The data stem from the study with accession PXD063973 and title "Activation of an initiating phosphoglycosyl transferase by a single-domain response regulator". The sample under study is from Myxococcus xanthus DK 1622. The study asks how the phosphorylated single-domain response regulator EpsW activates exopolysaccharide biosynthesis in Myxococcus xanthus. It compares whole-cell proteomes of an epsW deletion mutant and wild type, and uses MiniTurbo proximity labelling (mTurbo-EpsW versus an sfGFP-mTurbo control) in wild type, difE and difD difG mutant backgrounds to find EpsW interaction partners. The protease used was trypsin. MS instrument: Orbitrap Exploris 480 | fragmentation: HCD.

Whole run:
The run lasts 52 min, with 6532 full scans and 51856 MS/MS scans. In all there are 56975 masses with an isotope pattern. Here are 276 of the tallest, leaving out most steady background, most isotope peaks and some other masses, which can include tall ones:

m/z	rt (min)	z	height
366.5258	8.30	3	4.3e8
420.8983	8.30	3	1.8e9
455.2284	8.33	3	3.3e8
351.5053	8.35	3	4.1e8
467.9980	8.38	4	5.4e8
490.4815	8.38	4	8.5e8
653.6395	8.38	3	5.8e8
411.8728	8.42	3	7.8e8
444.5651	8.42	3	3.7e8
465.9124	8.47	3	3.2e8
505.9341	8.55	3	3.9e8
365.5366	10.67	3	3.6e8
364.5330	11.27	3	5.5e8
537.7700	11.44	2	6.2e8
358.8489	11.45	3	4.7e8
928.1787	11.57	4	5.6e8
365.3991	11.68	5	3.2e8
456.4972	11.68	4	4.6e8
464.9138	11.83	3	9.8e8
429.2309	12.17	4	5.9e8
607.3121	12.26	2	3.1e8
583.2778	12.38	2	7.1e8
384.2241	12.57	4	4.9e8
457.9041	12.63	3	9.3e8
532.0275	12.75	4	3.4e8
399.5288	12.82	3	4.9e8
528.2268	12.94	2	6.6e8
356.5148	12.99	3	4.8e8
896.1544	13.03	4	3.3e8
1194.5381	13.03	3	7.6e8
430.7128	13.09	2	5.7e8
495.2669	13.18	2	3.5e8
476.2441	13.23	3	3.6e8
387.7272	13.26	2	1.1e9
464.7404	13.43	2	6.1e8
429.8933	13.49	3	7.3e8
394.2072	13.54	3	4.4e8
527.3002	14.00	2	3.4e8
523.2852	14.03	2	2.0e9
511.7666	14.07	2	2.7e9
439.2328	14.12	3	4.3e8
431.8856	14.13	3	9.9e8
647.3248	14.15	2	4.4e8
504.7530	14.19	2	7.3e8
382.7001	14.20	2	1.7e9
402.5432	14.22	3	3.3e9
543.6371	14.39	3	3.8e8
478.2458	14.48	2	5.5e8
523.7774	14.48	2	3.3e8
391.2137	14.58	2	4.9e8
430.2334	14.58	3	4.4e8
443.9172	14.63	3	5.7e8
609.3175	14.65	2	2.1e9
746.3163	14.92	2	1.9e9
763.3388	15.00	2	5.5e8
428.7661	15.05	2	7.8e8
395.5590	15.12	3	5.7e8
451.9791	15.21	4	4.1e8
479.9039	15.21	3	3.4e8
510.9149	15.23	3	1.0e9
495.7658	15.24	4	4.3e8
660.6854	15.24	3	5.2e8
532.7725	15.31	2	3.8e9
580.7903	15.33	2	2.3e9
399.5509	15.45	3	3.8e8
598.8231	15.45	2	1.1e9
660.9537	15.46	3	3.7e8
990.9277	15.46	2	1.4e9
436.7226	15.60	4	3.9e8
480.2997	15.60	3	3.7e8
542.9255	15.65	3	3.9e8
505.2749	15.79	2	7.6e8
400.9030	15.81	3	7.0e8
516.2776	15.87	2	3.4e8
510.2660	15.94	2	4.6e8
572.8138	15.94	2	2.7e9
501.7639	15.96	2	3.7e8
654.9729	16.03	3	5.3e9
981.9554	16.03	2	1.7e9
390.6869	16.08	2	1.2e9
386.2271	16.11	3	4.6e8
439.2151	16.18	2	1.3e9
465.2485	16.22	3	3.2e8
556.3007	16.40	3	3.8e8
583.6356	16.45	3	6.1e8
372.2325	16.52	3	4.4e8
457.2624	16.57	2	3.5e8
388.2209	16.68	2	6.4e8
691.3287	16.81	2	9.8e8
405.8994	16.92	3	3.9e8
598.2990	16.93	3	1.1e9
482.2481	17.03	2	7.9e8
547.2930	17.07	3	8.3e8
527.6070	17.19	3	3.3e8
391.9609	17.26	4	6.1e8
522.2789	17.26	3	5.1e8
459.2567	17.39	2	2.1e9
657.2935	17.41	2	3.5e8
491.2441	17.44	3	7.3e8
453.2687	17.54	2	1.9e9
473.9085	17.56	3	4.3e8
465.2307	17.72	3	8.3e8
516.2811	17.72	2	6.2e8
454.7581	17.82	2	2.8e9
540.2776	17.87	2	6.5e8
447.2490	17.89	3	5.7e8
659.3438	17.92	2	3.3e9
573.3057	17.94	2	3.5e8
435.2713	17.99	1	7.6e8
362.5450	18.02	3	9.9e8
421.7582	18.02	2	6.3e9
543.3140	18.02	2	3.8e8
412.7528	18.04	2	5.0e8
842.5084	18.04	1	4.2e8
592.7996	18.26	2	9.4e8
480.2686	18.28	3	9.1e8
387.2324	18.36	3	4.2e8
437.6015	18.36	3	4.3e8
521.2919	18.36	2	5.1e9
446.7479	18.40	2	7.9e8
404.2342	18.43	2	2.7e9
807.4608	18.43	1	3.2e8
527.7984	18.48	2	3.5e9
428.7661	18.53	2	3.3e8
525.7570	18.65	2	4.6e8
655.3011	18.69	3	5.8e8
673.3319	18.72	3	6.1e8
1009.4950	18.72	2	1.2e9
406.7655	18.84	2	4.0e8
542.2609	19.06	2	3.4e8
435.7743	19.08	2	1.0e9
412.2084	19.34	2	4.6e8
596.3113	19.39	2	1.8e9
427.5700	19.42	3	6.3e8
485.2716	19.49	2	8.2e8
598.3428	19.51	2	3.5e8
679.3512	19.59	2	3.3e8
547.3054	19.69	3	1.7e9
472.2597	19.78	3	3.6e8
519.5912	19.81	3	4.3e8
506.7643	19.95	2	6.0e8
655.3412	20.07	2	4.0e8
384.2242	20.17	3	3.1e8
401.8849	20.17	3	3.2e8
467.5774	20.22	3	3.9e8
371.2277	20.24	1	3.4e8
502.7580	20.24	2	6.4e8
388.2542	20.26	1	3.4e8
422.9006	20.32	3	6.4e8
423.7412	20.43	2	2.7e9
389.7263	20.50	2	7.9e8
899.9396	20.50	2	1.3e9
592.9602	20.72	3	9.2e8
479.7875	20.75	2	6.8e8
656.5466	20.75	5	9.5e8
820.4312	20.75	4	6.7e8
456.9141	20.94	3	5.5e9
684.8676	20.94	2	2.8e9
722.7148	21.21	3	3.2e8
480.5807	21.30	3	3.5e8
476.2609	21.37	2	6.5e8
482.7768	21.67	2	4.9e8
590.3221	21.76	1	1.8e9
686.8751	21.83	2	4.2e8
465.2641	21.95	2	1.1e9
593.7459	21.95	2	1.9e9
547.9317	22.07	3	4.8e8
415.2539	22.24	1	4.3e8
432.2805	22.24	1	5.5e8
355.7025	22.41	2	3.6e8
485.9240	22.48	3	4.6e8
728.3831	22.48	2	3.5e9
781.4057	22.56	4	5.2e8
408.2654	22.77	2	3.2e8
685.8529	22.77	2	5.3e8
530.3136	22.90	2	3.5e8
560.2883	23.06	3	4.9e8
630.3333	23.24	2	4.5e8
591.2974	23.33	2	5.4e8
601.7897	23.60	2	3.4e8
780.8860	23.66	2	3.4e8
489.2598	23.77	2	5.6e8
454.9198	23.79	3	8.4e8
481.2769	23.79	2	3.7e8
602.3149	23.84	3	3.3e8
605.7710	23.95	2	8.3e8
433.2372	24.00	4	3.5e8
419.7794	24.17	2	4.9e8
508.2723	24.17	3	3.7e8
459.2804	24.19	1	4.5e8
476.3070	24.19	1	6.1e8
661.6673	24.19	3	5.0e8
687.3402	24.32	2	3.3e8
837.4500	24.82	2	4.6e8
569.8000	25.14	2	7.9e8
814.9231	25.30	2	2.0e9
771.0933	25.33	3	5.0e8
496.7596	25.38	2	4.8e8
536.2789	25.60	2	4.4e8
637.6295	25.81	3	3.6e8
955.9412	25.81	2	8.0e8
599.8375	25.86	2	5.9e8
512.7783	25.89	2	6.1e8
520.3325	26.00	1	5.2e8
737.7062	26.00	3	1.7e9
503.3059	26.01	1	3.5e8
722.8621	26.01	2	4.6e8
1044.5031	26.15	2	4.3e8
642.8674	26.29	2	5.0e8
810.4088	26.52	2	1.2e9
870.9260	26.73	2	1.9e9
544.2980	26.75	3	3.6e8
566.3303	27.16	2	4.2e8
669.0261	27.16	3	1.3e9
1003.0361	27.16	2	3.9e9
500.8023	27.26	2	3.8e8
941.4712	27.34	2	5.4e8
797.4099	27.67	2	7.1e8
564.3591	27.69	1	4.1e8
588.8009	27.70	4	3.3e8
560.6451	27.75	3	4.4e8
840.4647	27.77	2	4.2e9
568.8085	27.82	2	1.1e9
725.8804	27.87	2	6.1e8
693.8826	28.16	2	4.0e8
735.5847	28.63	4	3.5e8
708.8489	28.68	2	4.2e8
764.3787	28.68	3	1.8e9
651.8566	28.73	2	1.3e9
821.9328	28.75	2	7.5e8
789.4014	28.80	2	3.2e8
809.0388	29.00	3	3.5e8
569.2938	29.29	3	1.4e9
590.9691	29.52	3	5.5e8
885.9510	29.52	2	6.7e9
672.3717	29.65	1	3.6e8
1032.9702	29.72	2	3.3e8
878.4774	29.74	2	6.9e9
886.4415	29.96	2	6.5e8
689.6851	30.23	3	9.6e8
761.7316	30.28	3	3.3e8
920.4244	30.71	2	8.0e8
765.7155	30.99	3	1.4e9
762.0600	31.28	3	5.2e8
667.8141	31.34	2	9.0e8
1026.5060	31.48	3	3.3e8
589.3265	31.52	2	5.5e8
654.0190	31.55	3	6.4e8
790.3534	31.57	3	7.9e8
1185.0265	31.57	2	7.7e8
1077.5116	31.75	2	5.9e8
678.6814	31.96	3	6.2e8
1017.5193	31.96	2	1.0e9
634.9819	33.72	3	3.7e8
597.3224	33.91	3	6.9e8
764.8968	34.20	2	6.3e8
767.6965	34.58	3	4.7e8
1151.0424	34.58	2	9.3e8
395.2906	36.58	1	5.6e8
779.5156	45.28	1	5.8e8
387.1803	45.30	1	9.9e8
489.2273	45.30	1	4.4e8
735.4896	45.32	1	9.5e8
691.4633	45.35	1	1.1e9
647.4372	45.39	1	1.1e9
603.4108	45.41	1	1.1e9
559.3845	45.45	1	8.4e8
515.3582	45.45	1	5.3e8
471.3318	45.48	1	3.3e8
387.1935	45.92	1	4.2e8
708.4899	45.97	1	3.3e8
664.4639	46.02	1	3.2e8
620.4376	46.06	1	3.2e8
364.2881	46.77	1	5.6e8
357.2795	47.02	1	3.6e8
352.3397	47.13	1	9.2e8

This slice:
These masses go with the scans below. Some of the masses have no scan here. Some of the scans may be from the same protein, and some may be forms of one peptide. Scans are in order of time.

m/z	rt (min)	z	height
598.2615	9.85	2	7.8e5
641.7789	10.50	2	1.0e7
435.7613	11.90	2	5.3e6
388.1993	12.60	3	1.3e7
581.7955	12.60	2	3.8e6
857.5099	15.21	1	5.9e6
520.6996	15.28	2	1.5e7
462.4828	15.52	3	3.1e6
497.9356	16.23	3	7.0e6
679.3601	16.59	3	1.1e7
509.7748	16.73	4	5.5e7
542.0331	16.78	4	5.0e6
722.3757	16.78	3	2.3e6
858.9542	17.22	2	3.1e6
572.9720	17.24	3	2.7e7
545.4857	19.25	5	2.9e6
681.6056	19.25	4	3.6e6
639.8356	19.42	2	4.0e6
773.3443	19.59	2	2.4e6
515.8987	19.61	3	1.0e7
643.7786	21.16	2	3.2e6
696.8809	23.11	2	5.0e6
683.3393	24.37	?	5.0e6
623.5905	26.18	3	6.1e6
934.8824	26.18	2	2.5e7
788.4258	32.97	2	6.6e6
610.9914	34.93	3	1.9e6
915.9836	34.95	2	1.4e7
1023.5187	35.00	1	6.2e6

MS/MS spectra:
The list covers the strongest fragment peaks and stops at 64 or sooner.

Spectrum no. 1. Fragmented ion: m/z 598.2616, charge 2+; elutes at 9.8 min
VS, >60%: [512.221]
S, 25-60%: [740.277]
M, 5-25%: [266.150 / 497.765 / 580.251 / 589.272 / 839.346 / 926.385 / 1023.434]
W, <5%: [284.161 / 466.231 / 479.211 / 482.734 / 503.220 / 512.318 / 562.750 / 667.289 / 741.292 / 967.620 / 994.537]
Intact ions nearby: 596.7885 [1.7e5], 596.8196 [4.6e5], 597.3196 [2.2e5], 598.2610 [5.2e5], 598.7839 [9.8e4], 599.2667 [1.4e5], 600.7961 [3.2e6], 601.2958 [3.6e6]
Marked peaks:
y4+ 479.21
y5+ 580.25
y6+ 740.28
y7+ 839.35
y8+ 926.39
y9+ 1023.43
y9++ 512.22
y10++ 562.75
y9-H2O++ 503.22
internal PSV-H2O 266.15
internal PSV 284.16
Call: ATPSVC[+57.0215]TGC[+57.0215]SR, probability 99%

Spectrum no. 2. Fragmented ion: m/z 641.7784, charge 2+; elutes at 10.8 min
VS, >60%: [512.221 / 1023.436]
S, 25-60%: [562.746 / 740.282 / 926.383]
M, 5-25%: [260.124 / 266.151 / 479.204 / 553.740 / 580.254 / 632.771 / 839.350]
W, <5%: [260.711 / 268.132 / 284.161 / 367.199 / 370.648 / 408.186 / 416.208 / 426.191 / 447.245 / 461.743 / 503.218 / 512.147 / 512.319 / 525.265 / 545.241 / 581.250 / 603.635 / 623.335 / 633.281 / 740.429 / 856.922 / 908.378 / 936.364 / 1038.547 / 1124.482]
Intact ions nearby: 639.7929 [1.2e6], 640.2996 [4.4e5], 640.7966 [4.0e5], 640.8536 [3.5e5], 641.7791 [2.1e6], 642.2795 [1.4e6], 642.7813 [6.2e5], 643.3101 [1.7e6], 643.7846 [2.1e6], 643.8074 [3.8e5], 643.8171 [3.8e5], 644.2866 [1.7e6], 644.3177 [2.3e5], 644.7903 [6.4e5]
Relative to scan 1, this peptide measures about 87.03 Da heavier. Shared peaks include scan 1's y4+, y5+, y6+, y7+, y8+, y9+, y9++ and y10++.
Marked peaks:
y4+ 479.20
y5+ 580.25
y6+ 740.28
y6++ 370.65
y7+ 839.35
y8+ 926.38
y9+ 1023.44
y9++ 512.22
y10+ 1124.48
y10++ 562.75
b3+ 260.12
y8-H2O+ 908.38
y9-H2O++ 503.22
y10-H2O++ 553.74
b6-H2O+ 525.27
prec-H2O++ 632.77
internal PSV-H2O 266.15
internal PSV 284.16
internal PSVC[+57.0215]T 545.24
Call: SATPSVC[+57.0215]TGC[+57.0215]SR, probability 99%

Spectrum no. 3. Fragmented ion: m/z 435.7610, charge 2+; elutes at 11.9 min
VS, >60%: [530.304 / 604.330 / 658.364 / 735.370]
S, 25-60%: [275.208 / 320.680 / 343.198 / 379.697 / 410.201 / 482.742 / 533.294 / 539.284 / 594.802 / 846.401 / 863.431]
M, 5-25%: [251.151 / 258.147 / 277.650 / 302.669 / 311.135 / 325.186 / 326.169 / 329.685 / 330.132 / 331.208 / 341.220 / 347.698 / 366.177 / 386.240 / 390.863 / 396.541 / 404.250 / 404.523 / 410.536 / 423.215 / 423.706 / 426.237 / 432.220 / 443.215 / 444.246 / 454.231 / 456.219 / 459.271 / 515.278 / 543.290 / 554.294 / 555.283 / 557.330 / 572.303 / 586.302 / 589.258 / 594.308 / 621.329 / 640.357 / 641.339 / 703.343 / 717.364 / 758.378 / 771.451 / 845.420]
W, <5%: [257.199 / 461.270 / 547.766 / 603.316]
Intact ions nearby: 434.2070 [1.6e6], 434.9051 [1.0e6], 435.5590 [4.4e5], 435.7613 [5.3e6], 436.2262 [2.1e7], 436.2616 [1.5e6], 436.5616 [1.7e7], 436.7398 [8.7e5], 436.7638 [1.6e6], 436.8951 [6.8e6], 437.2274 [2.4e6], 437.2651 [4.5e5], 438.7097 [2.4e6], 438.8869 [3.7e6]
Marked peaks:
y3+ 331.21
y4+ 459.27
y5+ 530.30
y6+ 658.36
y6++ 329.69
y7+ 771.45
b3+ 341.22
y6-NH3+ 641.34
Call: VLQAQVGR, probability 85%
Further peaks fit a co-eluting peptide: TQITQMAEEKK, 3+, precursor 436.22. Ions: y2+ 275.21, b3+ 343.20, y3+ 404.25, b4+ 444.25, y4+ 533.29, b5+ 572.30, y5+ 604.33, b6+ 703.34, y6+ 735.37, y7+ 863.43

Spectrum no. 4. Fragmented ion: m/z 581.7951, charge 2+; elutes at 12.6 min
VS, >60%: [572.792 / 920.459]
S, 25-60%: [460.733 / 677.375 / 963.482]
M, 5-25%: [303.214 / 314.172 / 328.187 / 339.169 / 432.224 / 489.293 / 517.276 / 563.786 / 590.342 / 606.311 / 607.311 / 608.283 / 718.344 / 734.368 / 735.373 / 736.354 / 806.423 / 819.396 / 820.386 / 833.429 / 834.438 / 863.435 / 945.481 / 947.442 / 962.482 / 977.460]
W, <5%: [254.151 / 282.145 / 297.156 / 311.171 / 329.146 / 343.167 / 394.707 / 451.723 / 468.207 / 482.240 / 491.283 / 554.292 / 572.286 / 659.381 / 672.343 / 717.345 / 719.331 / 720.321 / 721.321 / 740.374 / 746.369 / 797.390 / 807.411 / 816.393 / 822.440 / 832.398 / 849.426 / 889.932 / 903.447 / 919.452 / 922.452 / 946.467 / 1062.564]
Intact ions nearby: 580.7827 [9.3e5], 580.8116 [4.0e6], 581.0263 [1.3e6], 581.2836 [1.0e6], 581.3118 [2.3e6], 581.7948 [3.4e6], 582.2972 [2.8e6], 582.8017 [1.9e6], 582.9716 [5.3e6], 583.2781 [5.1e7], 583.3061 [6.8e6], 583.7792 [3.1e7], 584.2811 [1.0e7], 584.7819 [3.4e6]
Marked peaks:
y2+ 303.21
y3+ 489.29
y4+ 590.34
y5+ 677.38
y6+ 806.42
y7+ 863.44
y7++ 432.22
y8+ 920.46
y8++ 460.73
y9++ 517.28
y6-H2O++ 394.71
b3-H2O+ 282.15
b4-H2O+ 339.17
b5-H2O+ 468.21
prec-H2O++ 572.79
Call: ELGGESTWKR, probability 99%

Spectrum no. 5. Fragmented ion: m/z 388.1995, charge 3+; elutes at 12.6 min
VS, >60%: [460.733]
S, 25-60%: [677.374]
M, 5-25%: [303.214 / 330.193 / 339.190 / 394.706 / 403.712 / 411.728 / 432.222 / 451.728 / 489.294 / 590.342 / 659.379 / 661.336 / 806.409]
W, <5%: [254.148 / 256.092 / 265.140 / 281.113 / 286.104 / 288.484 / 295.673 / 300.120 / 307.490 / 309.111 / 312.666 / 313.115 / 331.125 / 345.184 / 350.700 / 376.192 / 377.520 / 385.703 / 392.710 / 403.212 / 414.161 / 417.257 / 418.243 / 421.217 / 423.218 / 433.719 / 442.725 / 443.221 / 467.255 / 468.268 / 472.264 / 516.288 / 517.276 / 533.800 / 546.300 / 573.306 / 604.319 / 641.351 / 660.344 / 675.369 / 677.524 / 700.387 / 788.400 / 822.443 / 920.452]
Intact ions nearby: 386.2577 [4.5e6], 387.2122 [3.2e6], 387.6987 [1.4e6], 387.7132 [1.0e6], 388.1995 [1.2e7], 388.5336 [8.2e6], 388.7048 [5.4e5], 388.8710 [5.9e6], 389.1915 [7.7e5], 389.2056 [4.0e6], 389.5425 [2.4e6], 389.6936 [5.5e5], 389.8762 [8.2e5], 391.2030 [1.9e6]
Same neutral mass as scan 4, in a different charge state and at about the same time. The peaks in common include that scan's y3+, y4+, y5+, y6+, y7++, y8+, y8++ and y9++.
Marked peaks:
y2+ 303.21
y3+ 489.29
y4+ 590.34
y4++ 295.67
y5+ 677.37
y5++ 339.19
y6+ 806.41
y6++ 403.71
y7++ 432.22
y7+++ 288.48
y8+ 920.45
y8++ 460.73
y8+++ 307.49
y9++ 517.28
y9+++ 345.18
y3-NH3+ 472.26
y5-NH3+ 660.34
y6-H2O+ 788.40
y6-H2O++ 394.71
y7-H2O++ 423.22
y8-H2O++ 451.73
internal GGES 331.13
Call: ELGGESTWKR, probability 99%

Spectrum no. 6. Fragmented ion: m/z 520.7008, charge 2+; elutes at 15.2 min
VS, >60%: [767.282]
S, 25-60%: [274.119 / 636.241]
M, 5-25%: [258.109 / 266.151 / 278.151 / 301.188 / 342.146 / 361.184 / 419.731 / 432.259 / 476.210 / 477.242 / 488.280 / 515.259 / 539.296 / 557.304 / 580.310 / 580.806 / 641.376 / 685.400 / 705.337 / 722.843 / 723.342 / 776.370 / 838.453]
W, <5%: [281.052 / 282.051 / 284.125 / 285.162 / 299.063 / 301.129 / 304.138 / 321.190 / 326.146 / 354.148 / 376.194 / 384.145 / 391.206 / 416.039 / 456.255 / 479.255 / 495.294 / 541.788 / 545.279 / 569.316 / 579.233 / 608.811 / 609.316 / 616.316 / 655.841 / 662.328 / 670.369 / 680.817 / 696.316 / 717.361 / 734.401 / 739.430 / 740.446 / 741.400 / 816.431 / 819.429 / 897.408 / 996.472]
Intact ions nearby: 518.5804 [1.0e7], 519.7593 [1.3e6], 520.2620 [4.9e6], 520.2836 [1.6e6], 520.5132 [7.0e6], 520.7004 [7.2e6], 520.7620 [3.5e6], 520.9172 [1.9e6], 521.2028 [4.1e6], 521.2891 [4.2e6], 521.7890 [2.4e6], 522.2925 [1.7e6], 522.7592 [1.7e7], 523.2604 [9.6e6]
Marked peaks:
y3+ 361.18
y4+ 476.21
y5+ 636.24
y6+ 767.28
y6++ 384.15
b2+ 274.12
Call: SWMC[+57.0215]DEGR, probability 95%
Further peaks fit a co-eluting peptide: ERGITISTSHVEYQTSNR, 4+, precursor 520.26. Ions: y3+ 376.19, b4+ 456.26, y4+ 477.24, b5+ 557.30, y7+ 897.41, y8+ 996.47

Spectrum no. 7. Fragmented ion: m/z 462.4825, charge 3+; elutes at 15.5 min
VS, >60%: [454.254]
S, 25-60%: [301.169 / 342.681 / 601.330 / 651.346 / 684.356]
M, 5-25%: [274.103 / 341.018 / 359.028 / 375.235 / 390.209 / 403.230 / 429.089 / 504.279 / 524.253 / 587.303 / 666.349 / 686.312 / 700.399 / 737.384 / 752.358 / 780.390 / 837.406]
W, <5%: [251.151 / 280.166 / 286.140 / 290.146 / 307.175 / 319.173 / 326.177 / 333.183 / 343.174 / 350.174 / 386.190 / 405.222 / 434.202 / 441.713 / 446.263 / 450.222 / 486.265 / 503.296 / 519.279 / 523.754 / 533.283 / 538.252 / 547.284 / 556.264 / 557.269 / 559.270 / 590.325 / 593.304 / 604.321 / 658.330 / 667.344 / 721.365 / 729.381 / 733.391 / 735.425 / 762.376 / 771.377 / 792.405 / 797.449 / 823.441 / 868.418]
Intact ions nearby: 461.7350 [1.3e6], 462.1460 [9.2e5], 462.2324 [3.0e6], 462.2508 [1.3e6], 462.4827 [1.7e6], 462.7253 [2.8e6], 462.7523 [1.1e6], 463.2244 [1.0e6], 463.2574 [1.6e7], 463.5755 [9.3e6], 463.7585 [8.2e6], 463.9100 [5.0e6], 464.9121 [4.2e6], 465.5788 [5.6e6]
Marked peaks: no ion series assigned
Call: none found
A peptide near this m/z would explain some peaks: SGEFESIR, 2+, precursor 462.72. Ions: b3+ 274.10, y3+ 375.24, y4+ 504.28, y5+ 651.35, y6+ 780.39, y7+ 837.41

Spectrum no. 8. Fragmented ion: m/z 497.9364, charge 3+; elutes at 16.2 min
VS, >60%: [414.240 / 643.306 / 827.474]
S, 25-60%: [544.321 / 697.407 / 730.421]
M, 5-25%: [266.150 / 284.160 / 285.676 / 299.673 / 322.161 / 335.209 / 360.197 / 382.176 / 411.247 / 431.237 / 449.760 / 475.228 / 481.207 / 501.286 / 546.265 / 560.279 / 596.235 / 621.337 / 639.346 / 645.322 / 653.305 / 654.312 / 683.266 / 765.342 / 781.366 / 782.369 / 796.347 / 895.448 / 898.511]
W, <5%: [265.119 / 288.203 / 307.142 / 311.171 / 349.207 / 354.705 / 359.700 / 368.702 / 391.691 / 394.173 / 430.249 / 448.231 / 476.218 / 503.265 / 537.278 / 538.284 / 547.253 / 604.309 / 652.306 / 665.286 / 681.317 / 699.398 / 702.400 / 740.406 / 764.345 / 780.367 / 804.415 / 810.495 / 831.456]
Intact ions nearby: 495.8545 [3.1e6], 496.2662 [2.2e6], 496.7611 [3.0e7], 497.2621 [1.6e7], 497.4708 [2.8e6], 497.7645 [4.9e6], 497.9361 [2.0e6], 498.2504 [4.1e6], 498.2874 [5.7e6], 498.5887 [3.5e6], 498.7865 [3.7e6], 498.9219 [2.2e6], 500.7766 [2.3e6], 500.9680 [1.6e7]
Marked peaks:
y5+ 475.23
y6+ 546.27
y7+ 643.31
y7++ 322.16
b6+ 639.35
b7++ 368.70
y6-NH3++ 265.12
b6-H2O+ 621.34
b6-H2O++ 311.17
b7-H2O++ 359.70
b8-H2O+ 831.46
Call: EKPGINPLPAGADGR, probability 65%

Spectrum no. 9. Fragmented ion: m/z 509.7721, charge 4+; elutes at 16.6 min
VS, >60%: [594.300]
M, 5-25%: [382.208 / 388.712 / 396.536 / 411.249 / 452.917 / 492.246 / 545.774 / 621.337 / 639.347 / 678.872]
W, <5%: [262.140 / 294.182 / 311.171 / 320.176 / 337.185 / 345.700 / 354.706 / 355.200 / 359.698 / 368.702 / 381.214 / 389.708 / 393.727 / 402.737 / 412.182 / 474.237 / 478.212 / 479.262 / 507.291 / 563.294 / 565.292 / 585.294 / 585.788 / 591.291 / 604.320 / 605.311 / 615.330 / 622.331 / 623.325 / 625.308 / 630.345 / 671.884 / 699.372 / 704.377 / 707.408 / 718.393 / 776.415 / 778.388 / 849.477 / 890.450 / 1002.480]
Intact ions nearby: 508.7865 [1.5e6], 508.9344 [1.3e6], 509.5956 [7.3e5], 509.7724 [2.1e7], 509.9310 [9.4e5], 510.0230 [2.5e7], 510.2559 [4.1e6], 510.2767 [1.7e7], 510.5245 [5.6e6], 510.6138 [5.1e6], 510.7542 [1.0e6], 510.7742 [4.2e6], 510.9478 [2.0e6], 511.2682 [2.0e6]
Marked peaks:
y5+ 563.29
y7+ 776.42
y7++ 388.71
y11++ 545.77
y12++ 594.30
y12+++ 396.54
y14++ 699.37
b3+ 355.20
b6+ 639.35
b6++ 320.18
b7++ 368.70
b8+ 849.48
y10-NH3+ 1002.48
y12-H2O++ 585.29
y12-NH3++ 585.79
b3-H2O+ 337.19
b5-H2O+ 507.29
b6-H2O+ 621.34
b6-H2O++ 311.17
b7-H2O+ 718.39
b7-H2O++ 359.70
internal PGIN 382.21
internal PAGAD 412.18
internal PGINP 479.26
Call: EKPGINPLPAGADGRPAGYR, probability 90%

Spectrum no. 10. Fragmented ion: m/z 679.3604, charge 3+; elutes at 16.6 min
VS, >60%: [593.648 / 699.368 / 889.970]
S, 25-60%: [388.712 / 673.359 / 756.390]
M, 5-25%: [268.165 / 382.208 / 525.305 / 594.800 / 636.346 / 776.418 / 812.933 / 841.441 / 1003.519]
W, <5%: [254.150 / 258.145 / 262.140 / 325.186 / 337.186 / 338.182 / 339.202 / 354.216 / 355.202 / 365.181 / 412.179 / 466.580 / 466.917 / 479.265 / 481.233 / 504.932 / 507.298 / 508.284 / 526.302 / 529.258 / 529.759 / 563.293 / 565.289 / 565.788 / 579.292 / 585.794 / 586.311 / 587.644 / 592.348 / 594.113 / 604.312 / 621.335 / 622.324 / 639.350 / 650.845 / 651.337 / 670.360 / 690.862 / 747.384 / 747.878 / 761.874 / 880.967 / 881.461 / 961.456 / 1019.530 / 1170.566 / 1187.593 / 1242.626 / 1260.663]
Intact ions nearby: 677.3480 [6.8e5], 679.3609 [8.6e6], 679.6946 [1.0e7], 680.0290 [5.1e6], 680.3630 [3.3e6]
The same neutral mass as scan 9, in a different charge state and at about the same time. Shared peaks include that scan's b3+, b6+, y5+, y7+, y7++ and y14++.
Marked peaks:
y2+ 338.18
y5+ 563.29
y7+ 776.42
y7++ 388.71
y12+ 1187.59
y13++ 650.85
y14++ 699.37
y15++ 756.39
y16++ 812.93
y17++ 841.44
y18++ 889.97
y18+++ 593.65
y19+++ 636.35
b2+ 258.15
b3+ 355.20
b5+ 525.31
b6+ 639.35
b13+ 1260.66
y12-NH3+ 1170.57
y12-NH3++ 585.79
y14-NH3++ 690.86
y15-H2O++ 747.38
y15-NH3++ 747.88
y18-H2O++ 880.97
y18-NH3++ 881.46
b3-H2O+ 337.19
b5-H2O+ 507.30
b5-H2O++ 254.15
b6-H2O+ 621.34
b6-NH3+ 622.32
prec-H2O+++ 673.36
internal PGI 268.17
internal INP 325.19
internal LPAG 339.20
internal PGIN 382.21
internal PGINP 479.27
internal PGINPL 592.35
Call: EKPGINPLPAGADGRPAGYR, probability 99%

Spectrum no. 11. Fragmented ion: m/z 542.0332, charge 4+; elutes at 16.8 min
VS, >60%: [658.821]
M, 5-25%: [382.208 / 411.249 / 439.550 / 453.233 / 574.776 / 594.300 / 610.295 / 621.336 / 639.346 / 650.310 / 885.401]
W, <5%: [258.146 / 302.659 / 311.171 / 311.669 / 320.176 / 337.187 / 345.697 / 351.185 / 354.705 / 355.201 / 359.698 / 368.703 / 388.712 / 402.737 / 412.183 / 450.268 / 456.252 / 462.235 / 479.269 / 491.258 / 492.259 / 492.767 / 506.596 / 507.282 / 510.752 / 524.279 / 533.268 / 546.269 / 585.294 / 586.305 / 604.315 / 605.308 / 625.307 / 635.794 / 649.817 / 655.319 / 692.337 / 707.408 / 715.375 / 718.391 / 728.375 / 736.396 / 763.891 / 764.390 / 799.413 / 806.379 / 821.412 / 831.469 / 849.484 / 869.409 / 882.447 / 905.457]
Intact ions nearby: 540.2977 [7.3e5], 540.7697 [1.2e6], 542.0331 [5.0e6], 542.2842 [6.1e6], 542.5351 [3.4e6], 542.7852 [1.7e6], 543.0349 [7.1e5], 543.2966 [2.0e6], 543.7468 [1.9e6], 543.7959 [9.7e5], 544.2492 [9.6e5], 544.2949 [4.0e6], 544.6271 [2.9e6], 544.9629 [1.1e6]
Compared with scan 10, the neutral mass is about 129.04 Da heavier. Recurring here: that scan's b2+, b3+ and b6+. Shifted by that mass, divided by the ion's charge: that scan's y5+ to 692.34 (y6+ here), y7+ to 905.46 (y8+ here), y7++ to 453.23 (y8++ here), y13++ to 715.38 (y14++ here), y14++ to 763.89 (y15++ here).
Marked peaks:
y6+ 692.34
y8+ 905.46
y8++ 453.23
y9++ 510.75
y10++ 546.27
y11++ 574.78
y12++ 610.30
y13++ 658.82
y13+++ 439.55
y14++ 715.38
y15++ 763.89
y17+++ 585.29
y18+++ 604.32
b2+ 258.15
b3+ 355.20
b6+ 639.35
b6++ 320.18
b7+ 736.40
b7++ 368.70
b8+ 849.48
b16+++ 524.28
b19+++ 621.34
y13-H2O++ 649.82
y13-NH3++ 650.31
b3-H2O+ 337.19
b6-H2O++ 311.17
b6-NH3++ 311.67
b7-H2O+ 718.39
b7-H2O++ 359.70
b8-H2O+ 831.47
b15-H2O++ 728.38
internal PGIN 382.21
internal PAGAD 412.18
y15++ isotope 764.39
Call: EKPGINPLPAGADGRPAGYRE, probability 99%

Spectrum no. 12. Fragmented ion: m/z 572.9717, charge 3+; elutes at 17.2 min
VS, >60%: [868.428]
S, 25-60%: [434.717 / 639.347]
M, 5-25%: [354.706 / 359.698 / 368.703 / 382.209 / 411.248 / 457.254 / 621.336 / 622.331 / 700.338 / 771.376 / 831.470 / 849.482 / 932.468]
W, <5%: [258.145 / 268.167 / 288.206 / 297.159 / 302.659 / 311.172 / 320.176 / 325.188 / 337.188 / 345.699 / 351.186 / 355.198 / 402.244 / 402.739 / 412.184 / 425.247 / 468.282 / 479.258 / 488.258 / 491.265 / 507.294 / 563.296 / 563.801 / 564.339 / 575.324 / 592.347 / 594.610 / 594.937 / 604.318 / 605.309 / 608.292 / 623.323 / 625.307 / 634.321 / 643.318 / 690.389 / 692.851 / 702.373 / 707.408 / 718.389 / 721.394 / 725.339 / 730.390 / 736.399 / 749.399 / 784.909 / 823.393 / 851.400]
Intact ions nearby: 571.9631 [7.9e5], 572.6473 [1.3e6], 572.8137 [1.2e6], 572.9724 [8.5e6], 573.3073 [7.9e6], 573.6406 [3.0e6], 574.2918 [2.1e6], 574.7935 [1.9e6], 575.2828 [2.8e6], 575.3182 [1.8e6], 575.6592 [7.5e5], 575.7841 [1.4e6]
Compared with scan 9, the neutral mass is about 319.17 Da lighter. Recurring here: that scan's b3+, b6+, b6++, b7++ and b8+. Shifted by that mass, divided by the ion's charge: scan 9's y7+ to 457.25 (y5+ here), y12++ to 434.72 (y10++ here).
Marked peaks:
y5+ 457.25
y7+ 643.32
y8+ 700.34
y9+ 771.38
y10+ 868.43
y10++ 434.72
y11++ 491.27
y16++ 730.39
b2+ 258.15
b3+ 355.20
b6+ 639.35
b6++ 320.18
b7+ 736.40
b7++ 368.70
b8+ 849.48
b8++ 425.25
y7-H2O+ 625.31
y10-NH3+ 851.40
b3-H2O+ 337.19
b5-H2O+ 507.29
b6-H2O+ 621.34
b6-H2O++ 311.17
b7-H2O+ 718.39
b7-H2O++ 359.70
b8-H2O+ 831.47
internal PGI 268.17
internal PAGA 297.16
internal INP 325.19
internal PGIN 382.21
internal PAGAD 412.18
internal PGINP 479.26
internal PGINPL 592.35
Call: EKPGINPLPAGADGRPAG, probability 99%

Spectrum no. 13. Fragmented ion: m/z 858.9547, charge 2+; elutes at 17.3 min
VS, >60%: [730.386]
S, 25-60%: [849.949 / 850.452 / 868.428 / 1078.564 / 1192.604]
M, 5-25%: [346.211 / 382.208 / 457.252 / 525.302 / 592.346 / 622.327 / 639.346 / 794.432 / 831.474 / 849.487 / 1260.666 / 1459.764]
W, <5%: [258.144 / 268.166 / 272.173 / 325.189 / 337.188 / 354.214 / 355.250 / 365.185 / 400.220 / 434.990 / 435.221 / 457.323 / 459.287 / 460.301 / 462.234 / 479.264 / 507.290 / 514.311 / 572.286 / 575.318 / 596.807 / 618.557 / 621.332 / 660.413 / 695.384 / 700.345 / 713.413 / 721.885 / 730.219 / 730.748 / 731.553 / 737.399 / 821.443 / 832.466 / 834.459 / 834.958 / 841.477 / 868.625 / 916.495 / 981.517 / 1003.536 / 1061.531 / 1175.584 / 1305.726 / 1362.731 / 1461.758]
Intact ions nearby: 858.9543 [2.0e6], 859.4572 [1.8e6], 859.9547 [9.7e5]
The same neutral mass as scan 12, at another charge and at about the same time. Recurring here: scan 12's b2+, b6+, b8+, y5+, y8+, y10+ and y16++.
Marked peaks:
y5+ 457.25
y6+ 572.29
y8+ 700.35
y10+ 868.43
y11+ 981.52
y12+ 1078.56
y13+ 1192.60
y13++ 596.81
y15+ 1362.73
y16+ 1459.76
y16++ 730.39
y17++ 794.43
b2+ 258.14
b5+ 525.30
b6+ 639.35
b8+ 849.49
b13+ 1260.67
b15++ 737.40
b17++ 821.44
y12-NH3+ 1061.53
y13-NH3+ 1175.58
y16-NH3++ 721.89
b3-H2O+ 337.19
b5-H2O+ 507.29
b6-H2O+ 621.33
b6-NH3+ 622.33
b8-H2O+ 831.47
b8-NH3+ 832.47
prec-H2O++ 849.95
prec-NH3++ 850.45
internal PGI 268.17
internal INP 325.19
internal PGIN 382.21
internal PGINP 479.26
internal PGINPL 592.35
Call: EKPGINPLPAGADGRPAG, probability 99%

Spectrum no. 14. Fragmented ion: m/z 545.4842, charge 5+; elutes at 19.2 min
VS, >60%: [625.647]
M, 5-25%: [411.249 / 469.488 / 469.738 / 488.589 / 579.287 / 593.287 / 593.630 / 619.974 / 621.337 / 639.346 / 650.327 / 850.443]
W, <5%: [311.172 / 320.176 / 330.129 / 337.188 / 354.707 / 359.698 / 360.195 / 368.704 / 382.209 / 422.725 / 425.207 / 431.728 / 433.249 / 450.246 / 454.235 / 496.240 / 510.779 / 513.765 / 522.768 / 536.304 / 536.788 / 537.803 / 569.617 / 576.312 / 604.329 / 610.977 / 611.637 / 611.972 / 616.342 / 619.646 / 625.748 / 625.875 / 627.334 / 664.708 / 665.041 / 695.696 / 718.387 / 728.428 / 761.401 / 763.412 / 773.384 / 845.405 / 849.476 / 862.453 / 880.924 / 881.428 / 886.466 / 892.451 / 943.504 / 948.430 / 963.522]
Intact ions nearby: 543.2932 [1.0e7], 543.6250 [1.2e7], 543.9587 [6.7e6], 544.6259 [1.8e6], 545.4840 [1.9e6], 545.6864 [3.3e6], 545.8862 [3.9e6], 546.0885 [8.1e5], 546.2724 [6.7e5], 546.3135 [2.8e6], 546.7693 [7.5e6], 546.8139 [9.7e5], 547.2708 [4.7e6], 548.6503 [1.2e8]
Relative to scan 11, the neutral mass is about 558.28 Da heavier. Recurring here: scan 11's b6+, b6++, b7++ and b8+. Moved by the same mass, divided by the ion's charge: that scan's y13+++ to 625.65 (y18+++ here).
Marked peaks:
y7+ 862.45
y7++ 431.73
y13+++ 488.59
y16+++ 569.62
y17+++ 593.29
y18+++ 625.65
y20+++ 695.70
b6+ 639.35
b6++ 320.18
b7++ 368.70
b8+ 849.48
b11++ 537.80
b25+++ 850.44
y7-H2O++ 422.73
y16-NH3++ 845.41
y17-NH3++ 880.92
b3-H2O+ 337.19
b6-H2O+ 621.34
b6-H2O++ 311.17
b7-H2O+ 718.39
b7-H2O++ 359.70
b7-NH3++ 360.20
internal PGIN 382.21
y17-NH3++ isotope 881.43
Call: EKPGINPLPAGADGRPAGYREFGTPR, probability 90%

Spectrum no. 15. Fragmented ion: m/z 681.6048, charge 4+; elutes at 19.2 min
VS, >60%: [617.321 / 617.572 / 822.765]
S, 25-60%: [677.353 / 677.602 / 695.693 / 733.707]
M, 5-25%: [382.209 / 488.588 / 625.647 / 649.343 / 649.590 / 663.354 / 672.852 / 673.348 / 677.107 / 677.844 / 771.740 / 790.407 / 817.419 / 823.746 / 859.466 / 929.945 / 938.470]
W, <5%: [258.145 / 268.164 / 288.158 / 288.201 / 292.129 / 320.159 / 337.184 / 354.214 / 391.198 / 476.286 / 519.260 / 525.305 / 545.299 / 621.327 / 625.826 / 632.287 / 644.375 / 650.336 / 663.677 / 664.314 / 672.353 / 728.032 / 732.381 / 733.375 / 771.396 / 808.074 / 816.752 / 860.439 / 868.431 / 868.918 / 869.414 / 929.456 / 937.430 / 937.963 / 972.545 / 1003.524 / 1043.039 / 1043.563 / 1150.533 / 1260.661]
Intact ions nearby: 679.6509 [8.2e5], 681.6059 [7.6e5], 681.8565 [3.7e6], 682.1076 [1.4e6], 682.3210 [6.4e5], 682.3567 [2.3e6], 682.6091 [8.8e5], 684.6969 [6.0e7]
The same neutral mass as scan 14, at another charge and at about the same time. The peaks in common include scan 14's y13+++, y18+++ and y20+++.
Marked peaks:
y7+++ 288.16
y11++ 625.83
y13++ 732.38
y13+++ 488.59
y18++ 937.96
y18+++ 625.65
y19+++ 663.35
y20++ 1043.04
y20+++ 695.69
y21+++ 733.71
y22+++ 771.40
y23+++ 790.41
y24+++ 822.77
y24++++ 617.32
y25++++ 649.34
b2+ 258.15
b5+ 525.31
b13+ 1260.66
b19+++ 621.33
b20+++ 673.35
y18-NH3++ 929.46
b3-H2O+ 337.18
b14-H2O++ 650.34
prec-H2O++++ 677.11
prec-NH3++++ 677.35
internal PGI 268.16
internal AGY 292.13
internal PGIN 382.21
y24++++ isotope 617.57
y25++++ isotope 649.59
prec-NH3++++ isotope 677.60
y18++ isotope 938.47
Call: EKPGINPLPAGADGRPAGYREFGTPR, probability 90%

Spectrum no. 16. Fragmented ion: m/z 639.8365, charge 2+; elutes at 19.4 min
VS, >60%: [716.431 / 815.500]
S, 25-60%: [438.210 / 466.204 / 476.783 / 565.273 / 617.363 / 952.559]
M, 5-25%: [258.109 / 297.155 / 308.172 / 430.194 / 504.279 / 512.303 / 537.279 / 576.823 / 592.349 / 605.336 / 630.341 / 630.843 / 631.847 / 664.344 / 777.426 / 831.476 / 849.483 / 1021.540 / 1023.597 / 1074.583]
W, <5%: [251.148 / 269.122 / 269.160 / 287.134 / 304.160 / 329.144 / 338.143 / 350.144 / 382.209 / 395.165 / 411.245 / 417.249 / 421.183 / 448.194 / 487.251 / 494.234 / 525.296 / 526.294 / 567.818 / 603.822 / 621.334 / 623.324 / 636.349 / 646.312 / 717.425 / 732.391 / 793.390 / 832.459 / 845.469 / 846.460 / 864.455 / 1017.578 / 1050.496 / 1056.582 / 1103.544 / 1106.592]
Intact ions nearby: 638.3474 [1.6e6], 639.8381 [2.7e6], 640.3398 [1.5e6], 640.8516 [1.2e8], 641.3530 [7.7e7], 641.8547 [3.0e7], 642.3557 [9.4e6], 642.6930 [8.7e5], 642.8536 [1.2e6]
Against scan 13, this peptide measures about 438.24 Da lighter. Shared peaks include that scan's b5+ and b8+. Moved by the same mass: scan 13's y10+ to 430.19 (y5+ here), y16+ to 1021.54 (y11+ here).
Marked peaks:
y5+ 430.19
y11+ 1021.54
b5+ 525.30
b8+ 849.48
b10+ 1017.58
b11+ 1074.58
b6-H2O+ 621.33
b8-H2O+ 831.48
b8-NH3+ 832.46
b11-H2O+ 1056.58
prec-H2O++ 630.84
Call: EKPGINPLPAGAD, probability 70%

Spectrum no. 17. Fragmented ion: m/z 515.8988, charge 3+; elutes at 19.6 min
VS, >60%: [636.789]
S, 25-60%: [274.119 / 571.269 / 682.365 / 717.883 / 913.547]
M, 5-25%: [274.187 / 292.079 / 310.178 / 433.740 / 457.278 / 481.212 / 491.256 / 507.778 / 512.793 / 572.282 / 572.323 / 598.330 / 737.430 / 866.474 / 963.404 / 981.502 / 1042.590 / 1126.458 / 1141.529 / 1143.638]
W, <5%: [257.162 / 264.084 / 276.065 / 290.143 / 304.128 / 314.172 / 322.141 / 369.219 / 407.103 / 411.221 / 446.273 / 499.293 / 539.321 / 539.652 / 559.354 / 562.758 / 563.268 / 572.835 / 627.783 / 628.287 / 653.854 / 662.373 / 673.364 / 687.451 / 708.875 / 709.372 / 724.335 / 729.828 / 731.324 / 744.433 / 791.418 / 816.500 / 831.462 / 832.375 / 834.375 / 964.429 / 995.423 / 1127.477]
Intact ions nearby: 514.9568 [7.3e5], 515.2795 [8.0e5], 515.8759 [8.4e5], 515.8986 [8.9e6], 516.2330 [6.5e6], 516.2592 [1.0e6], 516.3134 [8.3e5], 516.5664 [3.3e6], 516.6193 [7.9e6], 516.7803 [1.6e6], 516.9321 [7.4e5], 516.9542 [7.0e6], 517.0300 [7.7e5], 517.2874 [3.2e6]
Relative to scan 6, this peptide measures about 505.29 Da heavier. The peaks in common include that scan's b2+. Moved by the same mass, divided by the ion's charge: scan 6's y3+ to 866.47 (y7+ here), y4+ to 981.50 (y8+ here), y5+ to 1141.53 (y9+ here), y6++ to 636.79 (y10++ here).
Marked peaks:
y2+ 310.18
y3+ 411.22
y6+ 737.43
y6++ 369.22
y7+ 866.47
y7++ 433.74
y8+ 981.50
y8++ 491.26
y9+ 1141.53
y9++ 571.27
y10++ 636.79
y11++ 729.83
b2+ 274.12
y9-NH3++ 562.76
y10-H2O++ 627.78
internal MC[+57.0215]-CO 264.08
internal C[+57.0215]D 276.07
internal MC[+57.0215] 292.08
internal MC[+57.0215]D 407.10
y10-H2O++ isotope 628.29
Call: SWMC[+57.0215]DEGRLTYK, probability 99%
Further peaks fit a co-eluting peptide: IAGYTEPEKLSIAR, 3+, precursor 516.62. Ions: y4+ 446.27, y5+ 559.35, y6+ 687.45, y8+ 913.55, y9+ 1042.59, y10+ 1143.64

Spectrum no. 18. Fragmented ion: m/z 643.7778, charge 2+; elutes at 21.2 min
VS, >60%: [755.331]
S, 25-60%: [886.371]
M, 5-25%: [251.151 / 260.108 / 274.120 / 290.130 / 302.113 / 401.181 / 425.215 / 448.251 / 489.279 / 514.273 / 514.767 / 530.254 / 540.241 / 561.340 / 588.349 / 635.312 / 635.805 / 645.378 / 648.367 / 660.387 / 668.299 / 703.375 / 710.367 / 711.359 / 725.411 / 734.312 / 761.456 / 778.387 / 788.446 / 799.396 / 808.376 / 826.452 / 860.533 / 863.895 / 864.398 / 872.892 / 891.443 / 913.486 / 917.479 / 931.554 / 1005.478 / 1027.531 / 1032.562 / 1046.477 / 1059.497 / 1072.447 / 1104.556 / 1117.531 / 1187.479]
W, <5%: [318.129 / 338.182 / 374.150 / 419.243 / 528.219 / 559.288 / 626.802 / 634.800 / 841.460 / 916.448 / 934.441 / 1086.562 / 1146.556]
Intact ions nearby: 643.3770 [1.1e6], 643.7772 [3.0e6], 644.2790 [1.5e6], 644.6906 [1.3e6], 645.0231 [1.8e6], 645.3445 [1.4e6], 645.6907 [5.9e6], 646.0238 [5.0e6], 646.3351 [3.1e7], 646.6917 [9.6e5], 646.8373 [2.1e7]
Marked peaks:
y2+ 338.18
y3+ 425.22
y4+ 540.24
y5+ 668.30
y6+ 755.33
y7+ 886.37
y8+ 1072.45
y9+ 1187.48
b3+ 401.18
y8-NH3++ 528.22
Call: VDWMSQDSYR, probability 99%

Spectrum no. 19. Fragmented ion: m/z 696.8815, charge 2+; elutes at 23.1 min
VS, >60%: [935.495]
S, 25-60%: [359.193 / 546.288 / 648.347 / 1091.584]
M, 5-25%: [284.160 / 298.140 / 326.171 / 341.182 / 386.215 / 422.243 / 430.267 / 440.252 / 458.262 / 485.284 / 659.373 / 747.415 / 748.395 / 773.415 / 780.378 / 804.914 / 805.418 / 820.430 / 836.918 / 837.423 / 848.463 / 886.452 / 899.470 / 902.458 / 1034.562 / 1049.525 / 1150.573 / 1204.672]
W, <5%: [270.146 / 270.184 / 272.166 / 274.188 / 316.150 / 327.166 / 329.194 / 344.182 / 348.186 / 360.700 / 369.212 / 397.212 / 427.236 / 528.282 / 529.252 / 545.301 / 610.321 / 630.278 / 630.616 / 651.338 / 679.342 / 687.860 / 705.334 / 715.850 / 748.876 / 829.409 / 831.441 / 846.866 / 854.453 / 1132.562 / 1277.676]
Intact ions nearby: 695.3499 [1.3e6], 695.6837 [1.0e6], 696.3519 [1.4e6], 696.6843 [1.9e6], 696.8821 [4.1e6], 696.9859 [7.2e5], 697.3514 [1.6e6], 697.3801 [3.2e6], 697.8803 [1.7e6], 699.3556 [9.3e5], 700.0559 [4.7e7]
Marked peaks:
y3+ 329.19
y4+ 386.22
y5+ 485.28
y6+ 648.35
y7+ 747.42
y8+ 848.46
y9+ 935.50
y10+ 1034.56
y11+ 1091.58
y12+ 1204.67
b4+ 359.19
b5+ 458.26
b13+ 1277.68
y8-NH3+ 831.44
b3-H2O+ 284.16
b4-H2O+ 341.18
b5-H2O+ 440.25
a5+ 430.27
internal LGV 270.18
Call: STLGVSTVYVGGRP, probability 90%

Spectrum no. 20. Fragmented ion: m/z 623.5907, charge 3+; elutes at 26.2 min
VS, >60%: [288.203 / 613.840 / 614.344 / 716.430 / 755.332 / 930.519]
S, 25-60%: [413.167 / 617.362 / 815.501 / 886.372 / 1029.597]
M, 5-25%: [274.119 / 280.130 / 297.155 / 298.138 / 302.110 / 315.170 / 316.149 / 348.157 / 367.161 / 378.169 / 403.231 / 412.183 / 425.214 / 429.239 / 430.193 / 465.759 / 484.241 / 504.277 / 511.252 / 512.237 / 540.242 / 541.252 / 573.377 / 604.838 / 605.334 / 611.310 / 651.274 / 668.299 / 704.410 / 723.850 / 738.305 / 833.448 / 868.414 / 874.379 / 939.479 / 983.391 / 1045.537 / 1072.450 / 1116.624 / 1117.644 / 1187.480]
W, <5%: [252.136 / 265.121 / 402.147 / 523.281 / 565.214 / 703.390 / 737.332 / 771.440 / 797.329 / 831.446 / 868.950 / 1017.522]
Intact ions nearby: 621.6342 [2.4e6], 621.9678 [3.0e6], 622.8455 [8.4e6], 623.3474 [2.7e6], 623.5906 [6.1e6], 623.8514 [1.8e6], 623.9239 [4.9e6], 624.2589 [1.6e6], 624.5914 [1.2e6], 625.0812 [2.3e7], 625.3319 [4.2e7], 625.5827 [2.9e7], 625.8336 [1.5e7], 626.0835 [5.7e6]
Compared with scan 18, this peptide measures about 582.21 Da heavier. The peaks in common include scan 18's y3+, y4+, y5+, y6+, y7+, y8+ and y9+. Shifted by that mass: that scan's b3+ to 983.39 (b8+ here).
Marked peaks:
y3+ 425.21
y4+ 540.24
y5+ 668.30
y6+ 755.33
y6++ 378.17
y7+ 886.37
y8+ 1072.45
y9+ 1187.48
b8+ 983.39
y5-NH3+ 651.27
y6-NH3+ 738.31
b4-H2O+ 402.15
Call: GC[+57.0215]TTYVDWMSQDSYR, probability 99%
Further peaks fit a co-eluting peptide: QSVDVVLTDIR, 2+, precursor 622.85. Ions: y2+ 288.20, y3+ 403.23, b4+ 430.19, y4+ 504.28, y5+ 617.36, y6+ 716.43, y7+ 815.50, y8+ 930.52, y9+ 1029.60, y10+ 1116.62

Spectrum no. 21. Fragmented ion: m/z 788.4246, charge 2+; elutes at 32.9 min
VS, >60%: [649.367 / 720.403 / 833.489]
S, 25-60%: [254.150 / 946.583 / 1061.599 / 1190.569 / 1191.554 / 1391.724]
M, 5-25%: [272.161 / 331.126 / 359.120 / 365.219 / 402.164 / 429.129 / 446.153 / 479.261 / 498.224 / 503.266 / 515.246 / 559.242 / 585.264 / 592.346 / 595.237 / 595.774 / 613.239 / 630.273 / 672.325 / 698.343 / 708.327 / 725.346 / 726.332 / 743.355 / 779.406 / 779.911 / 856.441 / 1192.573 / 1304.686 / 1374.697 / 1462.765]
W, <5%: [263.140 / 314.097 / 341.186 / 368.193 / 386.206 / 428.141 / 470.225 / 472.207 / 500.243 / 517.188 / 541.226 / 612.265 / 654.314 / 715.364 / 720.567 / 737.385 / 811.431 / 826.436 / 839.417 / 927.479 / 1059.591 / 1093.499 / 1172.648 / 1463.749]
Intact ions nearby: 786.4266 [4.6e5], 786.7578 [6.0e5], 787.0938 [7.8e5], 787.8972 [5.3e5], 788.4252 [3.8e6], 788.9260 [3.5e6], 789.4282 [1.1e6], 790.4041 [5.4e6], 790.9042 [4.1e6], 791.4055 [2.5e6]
Marked peaks:
y3+ 365.22
y4+ 479.26
y5+ 592.35
y6+ 649.37
y7+ 720.40
y8+ 833.49
y10+ 1061.60
y12+ 1304.69
y13+ 1391.72
y14+ 1462.77
b3+ 272.16
b4+ 386.21
b5+ 515.25
b6+ 630.27
b7+ 743.36
b8+ 856.44
b9+ 927.48
y13-NH3+ 1374.70
b3-H2O+ 254.15
b4-H2O+ 368.19
b5-NH3+ 498.22
b6-H2O+ 612.27
b7-H2O+ 725.35
b7-NH3+ 726.33
b8-NH3+ 839.42
a7+ 715.36
prec-NH3++ 779.91
internal SNE 331.13
internal NED 359.12
internal ASNE 402.16
internal SNED 446.15
internal NEDL 472.21
Call: LASNEDLLAGLNFAK, probability 99%

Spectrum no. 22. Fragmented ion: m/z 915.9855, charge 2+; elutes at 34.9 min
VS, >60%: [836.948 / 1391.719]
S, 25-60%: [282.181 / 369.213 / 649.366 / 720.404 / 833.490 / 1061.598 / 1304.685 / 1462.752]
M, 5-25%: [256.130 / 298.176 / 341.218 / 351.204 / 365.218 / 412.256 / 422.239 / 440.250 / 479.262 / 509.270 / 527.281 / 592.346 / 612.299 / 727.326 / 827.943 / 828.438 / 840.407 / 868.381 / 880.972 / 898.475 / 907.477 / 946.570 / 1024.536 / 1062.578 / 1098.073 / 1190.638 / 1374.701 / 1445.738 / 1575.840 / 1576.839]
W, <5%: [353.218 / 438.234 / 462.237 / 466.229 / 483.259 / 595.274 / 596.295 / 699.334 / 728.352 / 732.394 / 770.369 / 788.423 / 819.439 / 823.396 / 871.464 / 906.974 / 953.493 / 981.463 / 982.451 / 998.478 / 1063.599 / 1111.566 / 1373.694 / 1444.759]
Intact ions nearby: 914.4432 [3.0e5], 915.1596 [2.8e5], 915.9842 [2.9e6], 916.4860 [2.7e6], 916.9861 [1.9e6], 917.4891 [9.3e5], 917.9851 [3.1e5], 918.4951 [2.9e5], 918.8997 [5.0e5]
Against scan 21, the neutral mass is about 255.12 Da heavier. Recurring here: that scan's y5+, y6+, y7+, y8+, y10+, y12+, y13+ and y14+. Moved by the same mass: that scan's b3+ to 527.28 (b6+ here), b5+ to 770.37 (b8+ here), b7+ to 998.48 (b10+ here), b8+ to 1111.57 (b11+ here).
Marked peaks:
y3+ 365.22
y4+ 479.26
y5+ 592.35
y6+ 649.37
y7+ 720.40
y8+ 833.49
y9+ 946.57
y10+ 1061.60
y11+ 1190.64
y12+ 1304.69
y13+ 1391.72
y14+ 1462.75
y15+ 1575.84
y15++ 788.42
y16++ 836.95
b3+ 256.13
b4+ 369.21
b5+ 440.25
b6+ 527.28
b8+ 770.37
b10+ 998.48
b11+ 1111.57
y4-NH3+ 462.24
y13-H2O+ 1373.69
y13-NH3+ 1374.70
y14-NH3+ 1445.74
y16-H2O++ 827.94
y16-NH3++ 828.44
y17-H2O++ 871.46
b4-H2O+ 351.20
b5-H2O+ 422.24
b6-H2O+ 509.27
a4+ 341.22
a5+ 412.26
prec-H2O++ 906.97
prec-NH3++ 907.48
internal PLA 282.18
internal SPL 298.18
internal PLASN 483.26
internal PLASNE 612.30
y15+ isotope 1576.84
Call: ASPLASNEDLLAGLNFAK, probability 99%

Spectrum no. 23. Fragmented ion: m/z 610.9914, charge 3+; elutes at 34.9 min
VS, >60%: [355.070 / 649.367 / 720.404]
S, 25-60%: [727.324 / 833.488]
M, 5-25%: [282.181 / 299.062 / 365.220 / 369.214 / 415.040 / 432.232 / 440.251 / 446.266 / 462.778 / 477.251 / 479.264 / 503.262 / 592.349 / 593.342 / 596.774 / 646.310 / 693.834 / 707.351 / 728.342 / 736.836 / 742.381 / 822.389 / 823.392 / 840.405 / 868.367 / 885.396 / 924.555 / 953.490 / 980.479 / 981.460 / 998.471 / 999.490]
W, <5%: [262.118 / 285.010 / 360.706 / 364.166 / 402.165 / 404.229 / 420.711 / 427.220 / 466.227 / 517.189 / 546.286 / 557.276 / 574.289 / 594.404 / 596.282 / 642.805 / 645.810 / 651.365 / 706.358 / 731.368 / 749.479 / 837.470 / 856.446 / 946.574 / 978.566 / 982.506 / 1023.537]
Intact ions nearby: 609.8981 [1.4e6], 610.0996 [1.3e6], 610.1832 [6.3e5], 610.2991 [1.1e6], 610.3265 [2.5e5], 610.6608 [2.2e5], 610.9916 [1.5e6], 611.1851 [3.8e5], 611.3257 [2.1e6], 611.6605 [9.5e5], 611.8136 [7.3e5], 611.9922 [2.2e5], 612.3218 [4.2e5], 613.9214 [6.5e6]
The same neutral mass as scan 22, at another charge and at about the same time. The peaks in common include scan 22's b10+, y3+, y4+, y5+, y6+, y7+, y8+ and y9+.
Marked peaks:
y3+ 365.22
y4+ 479.26
y5+ 592.35
y6+ 649.37
y7+ 720.40
y7++ 360.71
y8+ 833.49
y9+ 946.57
b4+ 369.21
b5+ 440.25
b9+ 885.40
b10+ 998.47
b9-NH3+ 868.37
b10-H2O+ 980.48
b10-NH3+ 981.46
internal NF 262.12
internal PLA 282.18
internal ASNE 402.17
Call: ASPLASNEDLLAGLNFAK, probability 99%

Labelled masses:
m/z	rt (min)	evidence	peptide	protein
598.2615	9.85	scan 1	ATPSVC[+57.0215]TGC[+57.0215]SR	2Fe-2S iron-sulfur cluster binding domain-containing protein (A0A7Y4ILJ2)
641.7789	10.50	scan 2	SATPSVC[+57.0215]TGC[+57.0215]SR	2Fe-2S iron-sulfur cluster binding domain-containing protein (A0A7Y4ILJ2)
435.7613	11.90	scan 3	VLQAQVGR	2Fe-2S iron-sulfur cluster binding domain-containing protein (A0A7Y4ILJ2)
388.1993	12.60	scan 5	ELGGESTWKR	2Fe-2S iron-sulfur cluster binding domain-containing protein (A0A7Y4ILJ2)
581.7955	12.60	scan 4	ELGGESTWKR	2Fe-2S iron-sulfur cluster binding domain-containing protein (A0A7Y4ILJ2)
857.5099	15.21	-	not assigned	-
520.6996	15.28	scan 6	SWMC[+57.0215]DEGR	2Fe-2S iron-sulfur cluster binding domain-containing protein (A0A7Y4ILJ2)
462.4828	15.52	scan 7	not assigned	-
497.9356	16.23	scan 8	EKPGINPLPAGADGR (uncertain)	2Fe-2S iron-sulfur cluster binding domain-containing protein (A0A7Y4ILJ2), if the peptide is right
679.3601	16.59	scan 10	EKPGINPLPAGADGRPAGYR	2Fe-2S iron-sulfur cluster binding domain-containing protein (A0A7Y4ILJ2)
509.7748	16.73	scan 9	EKPGINPLPAGADGRPAGYR	2Fe-2S iron-sulfur cluster binding domain-containing protein (A0A7Y4ILJ2)
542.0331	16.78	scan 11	EKPGINPLPAGADGRPAGYRE	2Fe-2S iron-sulfur cluster binding domain-containing protein (A0A7Y4ILJ2)
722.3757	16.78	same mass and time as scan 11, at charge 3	EKPGINPLPAGADGRPAGYRE	2Fe-2S iron-sulfur cluster binding domain-containing protein (A0A7Y4ILJ2)
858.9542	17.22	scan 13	EKPGINPLPAGADGRPAG	2Fe-2S iron-sulfur cluster binding domain-containing protein (A0A7Y4ILJ2)
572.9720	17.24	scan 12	EKPGINPLPAGADGRPAG	2Fe-2S iron-sulfur cluster binding domain-containing protein (A0A7Y4ILJ2)
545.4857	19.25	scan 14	EKPGINPLPAGADGRPAGYREFGTPR	2Fe-2S iron-sulfur cluster binding domain-containing protein (A0A7Y4ILJ2)
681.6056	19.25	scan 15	EKPGINPLPAGADGRPAGYREFGTPR	2Fe-2S iron-sulfur cluster binding domain-containing protein (A0A7Y4ILJ2)
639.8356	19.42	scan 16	EKPGINPLPAGAD (uncertain)	2Fe-2S iron-sulfur cluster binding domain-containing protein (A0A7Y4ILJ2), if the peptide is right
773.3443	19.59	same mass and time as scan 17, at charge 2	SWMC[+57.0215]DEGRLTYK	2Fe-2S iron-sulfur cluster binding domain-containing protein (A0A7Y4ILJ2)
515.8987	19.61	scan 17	SWMC[+57.0215]DEGRLTYK	2Fe-2S iron-sulfur cluster binding domain-containing protein (A0A7Y4ILJ2)
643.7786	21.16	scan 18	VDWMSQDSYR	2Fe-2S iron-sulfur cluster binding domain-containing protein (A0A7Y4ILJ2)
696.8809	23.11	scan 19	STLGVSTVYVGGRP	2Fe-2S iron-sulfur cluster binding domain-containing protein (A0A7Y4ILJ2)
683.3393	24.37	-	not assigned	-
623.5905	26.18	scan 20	GC[+57.0215]TTYVDWMSQDSYR	2Fe-2S iron-sulfur cluster binding domain-containing protein (A0A7Y4ILJ2)
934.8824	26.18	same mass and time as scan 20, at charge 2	GC[+57.0215]TTYVDWMSQDSYR	2Fe-2S iron-sulfur cluster binding domain-containing protein (A0A7Y4ILJ2)
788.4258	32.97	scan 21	LASNEDLLAGLNFAK	2Fe-2S iron-sulfur cluster binding domain-containing protein (A0A7Y4ILJ2)
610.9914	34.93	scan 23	ASPLASNEDLLAGLNFAK	2Fe-2S iron-sulfur cluster binding domain-containing protein (A0A7Y4ILJ2)
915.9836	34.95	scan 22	ASPLASNEDLLAGLNFAK	2Fe-2S iron-sulfur cluster binding domain-containing protein (A0A7Y4ILJ2)
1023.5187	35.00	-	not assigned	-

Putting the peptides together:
- Scans 1, 2, 3, 4, 5, 6, 9, 10, 11, 12, 13, 14, 15, 17, 18, 19, 20, 21, 22 and 23: 15 peptides of 2Fe-2S iron-sulfur cluster binding domain-containing protein (HNV28_23970, A0A7Y4ILJ2). These scans cover residues 291-317, 329-340, 347-354, 392-423, 559-568 and 597-622 of its 626 residues. Scans 8 and 16 may belong here too.